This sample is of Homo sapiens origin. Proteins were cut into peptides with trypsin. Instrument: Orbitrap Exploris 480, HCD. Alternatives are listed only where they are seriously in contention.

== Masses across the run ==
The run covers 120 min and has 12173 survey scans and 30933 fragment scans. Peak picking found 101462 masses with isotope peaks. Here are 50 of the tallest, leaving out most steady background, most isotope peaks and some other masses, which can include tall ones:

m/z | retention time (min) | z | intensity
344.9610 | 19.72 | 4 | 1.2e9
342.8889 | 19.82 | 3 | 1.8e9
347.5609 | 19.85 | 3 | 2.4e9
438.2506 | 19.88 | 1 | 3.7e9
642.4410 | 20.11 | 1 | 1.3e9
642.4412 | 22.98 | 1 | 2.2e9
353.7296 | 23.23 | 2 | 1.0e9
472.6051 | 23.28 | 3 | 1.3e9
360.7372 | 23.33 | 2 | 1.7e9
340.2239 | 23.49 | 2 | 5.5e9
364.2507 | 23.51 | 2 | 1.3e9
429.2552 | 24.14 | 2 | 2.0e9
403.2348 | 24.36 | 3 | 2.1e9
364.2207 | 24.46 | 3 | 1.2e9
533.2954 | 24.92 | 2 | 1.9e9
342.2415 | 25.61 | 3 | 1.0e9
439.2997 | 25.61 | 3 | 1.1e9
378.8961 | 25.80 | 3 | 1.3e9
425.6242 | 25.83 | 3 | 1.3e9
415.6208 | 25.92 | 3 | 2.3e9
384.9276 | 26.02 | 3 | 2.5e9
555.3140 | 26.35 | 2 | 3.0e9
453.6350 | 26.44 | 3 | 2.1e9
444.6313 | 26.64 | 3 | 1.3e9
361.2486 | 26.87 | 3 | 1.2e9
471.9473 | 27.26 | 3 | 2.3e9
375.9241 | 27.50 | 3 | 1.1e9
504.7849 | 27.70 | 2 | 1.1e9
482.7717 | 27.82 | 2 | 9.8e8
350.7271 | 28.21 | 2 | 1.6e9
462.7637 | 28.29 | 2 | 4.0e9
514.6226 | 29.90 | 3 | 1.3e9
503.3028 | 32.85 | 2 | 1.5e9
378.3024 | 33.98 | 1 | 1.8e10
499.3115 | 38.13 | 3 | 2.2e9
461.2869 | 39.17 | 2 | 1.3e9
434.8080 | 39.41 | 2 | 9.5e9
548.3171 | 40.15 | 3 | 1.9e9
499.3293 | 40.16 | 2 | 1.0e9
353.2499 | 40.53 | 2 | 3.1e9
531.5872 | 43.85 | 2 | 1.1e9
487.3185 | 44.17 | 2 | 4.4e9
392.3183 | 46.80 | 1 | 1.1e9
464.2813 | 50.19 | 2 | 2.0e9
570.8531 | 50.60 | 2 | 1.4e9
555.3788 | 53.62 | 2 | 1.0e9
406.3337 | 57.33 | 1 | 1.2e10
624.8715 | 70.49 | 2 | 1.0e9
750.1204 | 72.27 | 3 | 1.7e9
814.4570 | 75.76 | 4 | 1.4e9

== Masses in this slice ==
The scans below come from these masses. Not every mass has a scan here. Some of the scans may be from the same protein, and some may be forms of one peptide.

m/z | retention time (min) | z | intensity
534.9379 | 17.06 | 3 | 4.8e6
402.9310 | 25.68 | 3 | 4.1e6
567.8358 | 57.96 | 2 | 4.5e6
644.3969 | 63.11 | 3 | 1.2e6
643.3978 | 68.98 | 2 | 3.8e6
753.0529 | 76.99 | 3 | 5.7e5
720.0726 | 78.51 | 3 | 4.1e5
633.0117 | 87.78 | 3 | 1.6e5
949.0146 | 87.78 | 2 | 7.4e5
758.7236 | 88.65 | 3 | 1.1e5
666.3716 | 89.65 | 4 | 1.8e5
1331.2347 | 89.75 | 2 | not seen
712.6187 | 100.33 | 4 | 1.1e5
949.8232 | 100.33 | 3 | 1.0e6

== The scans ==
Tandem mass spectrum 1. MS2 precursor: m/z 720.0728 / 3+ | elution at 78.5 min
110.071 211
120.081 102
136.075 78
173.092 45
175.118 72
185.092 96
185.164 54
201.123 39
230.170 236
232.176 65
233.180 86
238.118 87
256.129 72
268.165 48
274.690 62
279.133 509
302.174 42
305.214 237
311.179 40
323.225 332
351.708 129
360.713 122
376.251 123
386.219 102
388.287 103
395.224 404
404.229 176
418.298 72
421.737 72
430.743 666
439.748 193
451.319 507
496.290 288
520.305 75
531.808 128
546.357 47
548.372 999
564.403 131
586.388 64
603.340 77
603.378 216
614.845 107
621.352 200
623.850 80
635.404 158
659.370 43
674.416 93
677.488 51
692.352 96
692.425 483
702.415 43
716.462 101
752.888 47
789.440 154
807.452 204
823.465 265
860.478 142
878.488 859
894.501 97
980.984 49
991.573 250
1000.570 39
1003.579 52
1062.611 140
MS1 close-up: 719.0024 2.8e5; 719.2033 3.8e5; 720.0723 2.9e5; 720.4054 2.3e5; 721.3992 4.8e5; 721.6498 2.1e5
Call: (tmtpro)-SQTVSAIATTAMGSPK(tmtpro)
ID confidence: high, 99%
Assigned peaks:
451.319 → y1
548.372 → y2
274.690 → y2++
635.404 → y3
692.425 → y4
823.465 → y5
894.501 → y6
520.305 → b2
621.352 → b3
807.452 → b5
878.488 → b6
991.573 → b7
1062.611 → b8
674.416 → y4-H2O
603.340 → b3-H2O
702.415 → b4-H2O
789.440 → b5-H2O
860.478 → b6-H2O
173.092 → int(AT)
185.092 → int(SP)
201.123 → int(TV)
305.214 → intact tag

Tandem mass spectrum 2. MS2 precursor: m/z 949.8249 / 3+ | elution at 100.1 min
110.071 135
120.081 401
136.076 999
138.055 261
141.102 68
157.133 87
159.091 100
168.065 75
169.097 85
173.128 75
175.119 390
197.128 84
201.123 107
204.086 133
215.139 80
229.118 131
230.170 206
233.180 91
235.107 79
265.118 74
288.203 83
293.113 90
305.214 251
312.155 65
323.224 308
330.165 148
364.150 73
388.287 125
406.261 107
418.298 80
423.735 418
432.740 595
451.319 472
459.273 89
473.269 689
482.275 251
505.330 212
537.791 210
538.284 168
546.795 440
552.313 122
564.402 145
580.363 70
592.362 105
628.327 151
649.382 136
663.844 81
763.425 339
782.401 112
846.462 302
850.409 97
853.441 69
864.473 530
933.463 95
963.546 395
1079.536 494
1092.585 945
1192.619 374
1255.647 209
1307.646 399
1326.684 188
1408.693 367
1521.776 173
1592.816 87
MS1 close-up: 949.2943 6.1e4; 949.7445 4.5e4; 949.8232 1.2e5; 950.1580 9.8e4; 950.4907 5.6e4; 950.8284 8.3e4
Call: (tmtpro)-TVSGNTVEYALTDLEPATEYTLR
ID confidence: high, 99%
Assigned peaks:
175.119 → y1
288.203 → y2
552.313 → y4
782.401 → y6
853.441 → y7
1079.536 → y9
1192.619 → y10
1307.646 → y11
1408.693 → y12
1521.776 → y13
1592.816 → y14
406.261 → b1
505.330 → b2
592.362 → b3
649.382 → b4
763.425 → b5
864.473 → b6
963.546 → b7
1092.585 → b8
1255.647 → b9
1326.684 → b10
933.463 → y8-NH3
846.462 → b6-H2O
141.102 → int(PA-CO)
169.097 → int(PA)
173.128 → int(TV-CO)
197.128 → int(LT-H2O)
201.123 → int(TV)
215.139 → int(LT)
229.118 → int(VE)
235.107 → int(YA)
265.118 → int(YT)
293.113 → int(EY)
312.155 → int(TVE-H2O)
330.165 → int(TVE)
364.150 → int(EYA)
136.076 → imm(Y)
305.214 → intact tag

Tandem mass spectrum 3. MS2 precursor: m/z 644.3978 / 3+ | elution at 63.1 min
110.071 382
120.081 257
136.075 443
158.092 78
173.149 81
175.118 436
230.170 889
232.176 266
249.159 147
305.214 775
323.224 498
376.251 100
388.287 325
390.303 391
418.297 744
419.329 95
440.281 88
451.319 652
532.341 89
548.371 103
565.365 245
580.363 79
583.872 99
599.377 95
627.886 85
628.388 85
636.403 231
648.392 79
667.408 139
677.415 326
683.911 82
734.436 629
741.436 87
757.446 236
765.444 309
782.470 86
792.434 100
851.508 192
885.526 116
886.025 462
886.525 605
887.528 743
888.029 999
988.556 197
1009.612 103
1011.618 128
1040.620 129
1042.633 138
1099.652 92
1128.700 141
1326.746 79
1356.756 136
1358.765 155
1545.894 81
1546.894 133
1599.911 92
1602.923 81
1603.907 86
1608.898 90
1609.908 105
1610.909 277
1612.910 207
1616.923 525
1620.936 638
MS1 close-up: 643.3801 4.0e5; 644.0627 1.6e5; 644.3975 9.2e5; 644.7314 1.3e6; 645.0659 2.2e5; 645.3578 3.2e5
Call: (tmtpro)-IFAEK(tmtpro)GPQ(deam)K(tmtpro)
ID confidence: high, 99%
Assigned peaks:
451.319 → y1
580.363 → y2
677.415 → y3
734.436 → y4
583.872 → y5++
648.392 → y6++
683.911 → y7++
757.446 → y8++
418.297 → b1
565.365 → b2
636.403 → b3
765.444 → b4
599.377 → b5++
627.886 → b6++
667.408 → b7-H2O++
390.303 → a1
120.081 → imm(F)
305.214 → intact tag
628.388 → b6++ 13C

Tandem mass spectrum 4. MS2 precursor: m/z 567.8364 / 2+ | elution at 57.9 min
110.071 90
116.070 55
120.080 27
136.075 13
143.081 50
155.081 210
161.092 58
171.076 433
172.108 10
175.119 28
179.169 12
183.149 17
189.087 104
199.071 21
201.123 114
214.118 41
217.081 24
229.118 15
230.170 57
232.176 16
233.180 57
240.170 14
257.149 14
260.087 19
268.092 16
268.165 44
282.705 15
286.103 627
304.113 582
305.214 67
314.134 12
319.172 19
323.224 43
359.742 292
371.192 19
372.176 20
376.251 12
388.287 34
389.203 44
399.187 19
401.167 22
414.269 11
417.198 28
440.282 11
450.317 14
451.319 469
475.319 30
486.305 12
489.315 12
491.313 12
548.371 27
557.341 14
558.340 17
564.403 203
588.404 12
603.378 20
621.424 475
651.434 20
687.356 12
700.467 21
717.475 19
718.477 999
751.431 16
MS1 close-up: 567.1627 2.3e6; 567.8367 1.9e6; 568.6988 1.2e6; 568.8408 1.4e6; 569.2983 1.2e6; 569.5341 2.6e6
Call: STDLPGLK(tmtpro)
ID confidence: high, 99%
Assigned peaks:
451.319 → y1
564.403 → y2
621.424 → y3
718.477 → y4
359.742 → y4++
189.087 → b2
304.113 → b3
417.198 → b4
700.467 → y4-H2O
171.076 → b2-H2O
286.103 → b3-H2O
399.187 → b4-H2O
161.092 → a2
389.203 → a4
155.081 → int(PG)
199.071 → int(TD-H2O)
201.123 → int(DL-CO)
217.081 → int(TD)
229.118 → int(DL)
268.165 → int(LPG)
305.214 → intact tag

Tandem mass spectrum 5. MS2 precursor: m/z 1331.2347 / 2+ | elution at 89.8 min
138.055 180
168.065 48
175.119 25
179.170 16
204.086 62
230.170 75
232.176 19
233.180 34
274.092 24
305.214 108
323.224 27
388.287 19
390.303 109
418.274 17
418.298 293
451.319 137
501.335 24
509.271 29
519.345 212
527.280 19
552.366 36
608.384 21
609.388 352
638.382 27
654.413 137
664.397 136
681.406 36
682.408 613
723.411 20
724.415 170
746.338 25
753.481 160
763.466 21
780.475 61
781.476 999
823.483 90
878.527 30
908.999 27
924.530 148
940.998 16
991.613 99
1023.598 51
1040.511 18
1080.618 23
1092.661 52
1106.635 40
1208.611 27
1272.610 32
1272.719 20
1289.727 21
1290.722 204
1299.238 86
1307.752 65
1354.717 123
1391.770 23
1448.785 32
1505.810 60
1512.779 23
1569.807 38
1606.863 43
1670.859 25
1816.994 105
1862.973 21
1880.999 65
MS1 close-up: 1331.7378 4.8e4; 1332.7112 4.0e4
Call: (tmtpro)-ITYVPITGGTPSM(ox)VTVDGTK(tmtpro)
ID confidence: high, 99%
Assigned peaks:
451.319 → y1
552.366 → y2
609.388 → y3
724.415 → y4
823.483 → y5
924.530 → y6
1023.598 → y7
1354.717 → y10
1512.779 → y12
1569.807 → y13
1670.859 → y14
1880.999 → y16
940.998 → y16++
418.298 → b1
519.345 → b2
682.408 → b3
781.476 → b4
878.527 → b5
991.613 → b6
1092.661 → b7
1307.752 → b10
1106.635 → y8-CH4SO
1290.722 → y10-CH4SO
1391.770 → y11-CH4SO
1448.785 → y12-CH4SO
1505.810 → y13-CH4SO
1606.863 → y14-CH4SO
1816.994 → y16-CH4SO
1862.973 → y16-H2O
908.999 → y16-CH4SO++
501.335 → b2-H2O
664.397 → b3-H2O
763.466 → b4-H2O
390.303 → a1
654.413 → a3
753.481 → a4
1299.238 → parent-CH4SO++
527.280 → int(PITGGT)
305.214 → intact tag

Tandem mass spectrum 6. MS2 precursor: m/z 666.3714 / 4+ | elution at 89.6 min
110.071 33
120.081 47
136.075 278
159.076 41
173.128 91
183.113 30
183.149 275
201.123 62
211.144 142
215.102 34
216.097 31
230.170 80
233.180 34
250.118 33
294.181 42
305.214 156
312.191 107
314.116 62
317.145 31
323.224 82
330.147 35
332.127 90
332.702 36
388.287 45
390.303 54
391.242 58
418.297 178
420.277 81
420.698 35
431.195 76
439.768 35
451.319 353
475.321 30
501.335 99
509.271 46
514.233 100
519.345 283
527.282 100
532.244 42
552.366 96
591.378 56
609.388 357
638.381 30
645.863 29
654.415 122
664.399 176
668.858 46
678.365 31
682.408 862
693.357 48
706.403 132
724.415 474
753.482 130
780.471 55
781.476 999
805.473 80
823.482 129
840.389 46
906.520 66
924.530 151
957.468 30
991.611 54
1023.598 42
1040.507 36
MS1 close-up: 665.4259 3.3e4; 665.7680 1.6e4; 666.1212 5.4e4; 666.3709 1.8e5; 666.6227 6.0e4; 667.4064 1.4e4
Call: (tmtpro)-ITYVPITGGTPSM(ox)VTVDGTK(tmtpro) via the M+1 peak
ID confidence: low, 55%
Alternative assignments: (tmtpro)-ITYVPITGGTP(ox)SMVTVDGTK(tmtpro) via the M+1 peak (low, 40%)
The fragments leave the site open.
Assigned peaks (first sequence):
451.319 → y1
552.366 → y2
609.388 → y3
724.415 → y4
823.482 → y5
924.530 → y6
1023.598 → y7
418.297 → b1
519.345 → b2
682.408 → b3
781.476 → b4
991.611 → b6
591.378 → y3-H2O
706.403 → y4-H2O
805.473 → y5-H2O
906.520 → y6-H2O
668.858 → y10-H2O++
501.335 → b2-H2O
664.399 → b3-H2O
390.303 → a1
654.415 → a3
753.482 → a4
159.076 → int(TG)
173.128 → int(VT-CO)
183.113 → int(VT-H2O)
183.149 → int(PI-CO)
201.123 → int(VT)
211.144 → int(PI)
215.102 → int(VD)
216.097 → int(TGG)
294.181 → int(PIT-H2O)
312.191 → int(PIT)
314.116 → int(PSM(ox)-H2O)
317.145 → int(TGGT)
332.127 → int(PSM(ox))
431.195 → int(PSM(ox)V)
527.282 → int(PITGGT)
532.244 → int(PSM(ox)VT)
136.075 → imm(Y)
305.214 → intact tag

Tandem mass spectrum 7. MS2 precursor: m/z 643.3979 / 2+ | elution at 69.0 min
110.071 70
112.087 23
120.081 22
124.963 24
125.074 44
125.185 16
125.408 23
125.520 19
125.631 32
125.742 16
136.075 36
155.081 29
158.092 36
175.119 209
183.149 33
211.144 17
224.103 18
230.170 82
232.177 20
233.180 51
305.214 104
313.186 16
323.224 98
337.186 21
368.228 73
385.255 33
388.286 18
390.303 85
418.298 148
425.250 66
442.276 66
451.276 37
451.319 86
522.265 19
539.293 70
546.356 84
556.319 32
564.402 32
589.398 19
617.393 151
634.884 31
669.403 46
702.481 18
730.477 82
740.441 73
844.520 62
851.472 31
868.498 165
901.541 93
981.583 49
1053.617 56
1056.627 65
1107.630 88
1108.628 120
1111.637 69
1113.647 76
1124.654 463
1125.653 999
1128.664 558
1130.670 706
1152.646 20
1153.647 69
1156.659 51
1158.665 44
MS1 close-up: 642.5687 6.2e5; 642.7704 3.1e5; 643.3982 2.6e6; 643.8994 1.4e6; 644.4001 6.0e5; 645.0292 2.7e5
Call: (tmtpro)-IQALNGPLR
ID confidence: high, 99%
Assigned peaks:
175.119 → y1
385.255 → y3
442.276 → y4
556.319 → y5
669.403 → y6
740.441 → y7
868.498 → y8
418.298 → b1
546.356 → b2
617.393 → b3
730.477 → b4
844.520 → b5
901.541 → b6
158.092 → y1-NH3
368.228 → y3-NH3
425.250 → y4-NH3
539.293 → y5-NH3
851.472 → y8-NH3
390.303 → a1
589.398 → a3
702.481 → a4
634.884 → parent-NH3++
313.186 → int(QAL)
112.087 → imm(R-NH3)
305.214 → intact tag

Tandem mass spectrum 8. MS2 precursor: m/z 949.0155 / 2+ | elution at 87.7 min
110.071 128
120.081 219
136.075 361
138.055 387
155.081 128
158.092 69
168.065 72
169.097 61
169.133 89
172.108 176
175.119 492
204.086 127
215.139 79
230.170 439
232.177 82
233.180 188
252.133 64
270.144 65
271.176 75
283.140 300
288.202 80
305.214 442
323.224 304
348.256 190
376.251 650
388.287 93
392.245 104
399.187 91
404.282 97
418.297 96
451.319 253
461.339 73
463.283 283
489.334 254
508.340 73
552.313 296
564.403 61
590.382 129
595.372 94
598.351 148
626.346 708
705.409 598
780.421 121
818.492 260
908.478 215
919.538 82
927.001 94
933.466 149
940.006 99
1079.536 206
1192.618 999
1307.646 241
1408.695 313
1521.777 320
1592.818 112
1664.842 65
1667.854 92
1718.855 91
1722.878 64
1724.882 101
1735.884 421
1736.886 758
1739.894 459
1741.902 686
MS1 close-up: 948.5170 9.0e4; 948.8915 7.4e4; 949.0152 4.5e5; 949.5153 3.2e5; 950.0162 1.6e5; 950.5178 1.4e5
Relative to scan 2, the neutral mass is about 950.44 Da lighter. Recurring here: that scan's y1, y2, y4, y9, y10, y11, y12 and y13. Shifted by that mass: scan 2's b10 to 376.251 (b1 here).
Call: (tmtpro)-ALTDLEPATEYTLR
ID confidence: high, 99%
Assigned peaks:
175.119 → y1
288.202 → y2
552.313 → y4
1079.536 → y9
1192.618 → y10
1307.646 → y11
1408.695 → y12
1521.777 → y13
376.251 → b1
489.334 → b2
590.382 → b3
705.409 → b4
818.492 → b5
158.092 → y1-NH3
271.176 → y2-NH3
933.466 → y8-NH3
348.256 → a1
461.339 → a2
940.006 → parent-H2O++
169.097 → int(PA)
215.139 → int(LT)
252.133 → int(PAT-H2O)
270.144 → int(PAT)
399.187 → int(EPAT)
136.075 → imm(Y)
305.214 → intact tag

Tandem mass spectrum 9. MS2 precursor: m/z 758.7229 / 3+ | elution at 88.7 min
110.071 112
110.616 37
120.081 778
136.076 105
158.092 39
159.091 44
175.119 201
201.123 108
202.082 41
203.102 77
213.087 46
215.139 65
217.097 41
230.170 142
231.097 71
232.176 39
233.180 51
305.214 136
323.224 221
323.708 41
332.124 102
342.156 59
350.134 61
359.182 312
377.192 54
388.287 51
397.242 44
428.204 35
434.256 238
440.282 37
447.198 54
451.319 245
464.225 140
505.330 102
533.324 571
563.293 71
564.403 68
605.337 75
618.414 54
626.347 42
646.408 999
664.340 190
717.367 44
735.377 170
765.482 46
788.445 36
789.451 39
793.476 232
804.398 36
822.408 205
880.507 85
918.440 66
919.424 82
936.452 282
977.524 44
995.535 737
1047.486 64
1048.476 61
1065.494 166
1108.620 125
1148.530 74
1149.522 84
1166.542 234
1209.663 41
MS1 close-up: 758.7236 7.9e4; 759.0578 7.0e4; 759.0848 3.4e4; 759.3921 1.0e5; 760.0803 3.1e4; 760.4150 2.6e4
Call: (tmtpro)-EVIFSDITENSATVSW(ox)R
ID confidence: fairly high, 90%
Assigned peaks:
175.119 → y1
377.192 → y2
464.225 → y3
563.293 → y4
664.340 → y5
735.377 → y6
822.408 → y7
936.452 → y8
1065.494 → y9
1166.542 → y10
434.256 → b1
533.324 → b2
646.408 → b3
793.476 → b4
880.507 → b5
995.535 → b6
1108.620 → b7
1209.663 → b8
158.092 → y1-NH3
359.182 → y2-H2O
447.198 → y3-NH3
717.367 → y6-H2O
804.398 → y7-H2O
918.440 → y8-H2O
919.424 → y8-NH3
1047.486 → y9-H2O
1048.476 → y9-NH3
1148.530 → y10-H2O
1149.522 → y10-NH3
977.524 → b6-H2O
505.330 → a2
618.414 → a3
765.482 → a4
201.123 → int(TV)
202.082 → int(NS)
203.102 → int(TE-CO)
213.087 → int(TE-H2O)
215.139 → int(IT)
231.097 → int(TE)
332.124 → int(FSD-H2O)
350.134 → int(FSD)
120.081 → imm(F)
159.091 → imm(W)
305.214 → intact tag

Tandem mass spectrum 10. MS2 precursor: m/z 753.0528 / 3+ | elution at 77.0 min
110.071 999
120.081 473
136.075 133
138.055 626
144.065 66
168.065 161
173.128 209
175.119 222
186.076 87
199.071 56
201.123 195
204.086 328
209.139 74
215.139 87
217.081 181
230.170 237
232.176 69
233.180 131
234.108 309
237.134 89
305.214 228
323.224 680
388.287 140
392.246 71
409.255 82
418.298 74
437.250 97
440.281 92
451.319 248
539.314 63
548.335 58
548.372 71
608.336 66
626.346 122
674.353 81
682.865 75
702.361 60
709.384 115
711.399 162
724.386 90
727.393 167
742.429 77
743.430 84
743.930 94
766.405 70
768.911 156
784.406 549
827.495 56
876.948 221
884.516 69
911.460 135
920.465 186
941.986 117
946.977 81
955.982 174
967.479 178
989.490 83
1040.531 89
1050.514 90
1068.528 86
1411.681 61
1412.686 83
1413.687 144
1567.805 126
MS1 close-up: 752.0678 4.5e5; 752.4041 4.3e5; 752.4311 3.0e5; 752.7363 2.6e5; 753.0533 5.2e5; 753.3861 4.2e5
Call: (tmtpro)-SFSTFDK(tmtpro)DTDSAITN
ID confidence: high, 99%
Assigned peaks:
234.108 → y2
392.246 → b1
539.314 → b2
626.346 → b3
727.393 → b4
989.490 → b6
711.399 → b7++
768.911 → b8++
876.948 → b10++
920.465 → b11++
955.982 → b12++
217.081 → y2-NH3
608.336 → b3-H2O
709.384 → b4-H2O
911.460 → b11-H2O++
946.977 → b12-H2O++
120.081 → imm(F)
305.214 → intact tag

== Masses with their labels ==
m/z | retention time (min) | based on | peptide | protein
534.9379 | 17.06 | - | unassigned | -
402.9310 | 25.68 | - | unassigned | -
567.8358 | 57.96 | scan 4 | STDLPGLK(tmtpro) | TNC
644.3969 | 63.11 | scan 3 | (tmtpro)-IFAEK(tmtpro)GPQ(deam)K(tmtpro) | TNC
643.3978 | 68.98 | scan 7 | (tmtpro)-IQALNGPLR | TNC
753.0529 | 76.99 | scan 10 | (tmtpro)-SFSTFDK(tmtpro)DTDSAITN | TNC
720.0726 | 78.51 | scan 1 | (tmtpro)-SQTVSAIATTAMGSPK(tmtpro) | TNC
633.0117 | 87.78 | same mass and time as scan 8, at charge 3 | (tmtpro)-ALTDLEPATEYTLR | TNC
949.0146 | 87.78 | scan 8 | (tmtpro)-ALTDLEPATEYTLR | TNC
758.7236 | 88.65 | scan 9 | (tmtpro)-EVIFSDITENSATVSW(ox)R | TNC
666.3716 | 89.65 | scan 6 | (tmtpro)-ITYVPITGGTPSM(ox)VTVDGTK(tmtpro) via the M+1 peak (site uncertain) | TNC
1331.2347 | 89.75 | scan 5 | (tmtpro)-ITYVPITGGTPSM(ox)VTVDGTK(tmtpro) | TNC
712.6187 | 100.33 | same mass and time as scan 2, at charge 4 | (tmtpro)-TVSGNTVEYALTDLEPATEYTLR | TNC
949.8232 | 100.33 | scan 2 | (tmtpro)-TVSGNTVEYALTDLEPATEYTLR | TNC

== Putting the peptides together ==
- Scans 1, 2, 3, 4, 5, 6, 7, 8, 9 and 10: 9 peptides of Tenascin (TNC, P24821). These scans cover residues 1219-1226, 1699-1731, 1742-1761, 1844-1875, 1955-1963 and 2121-2135 of its 2201 residues.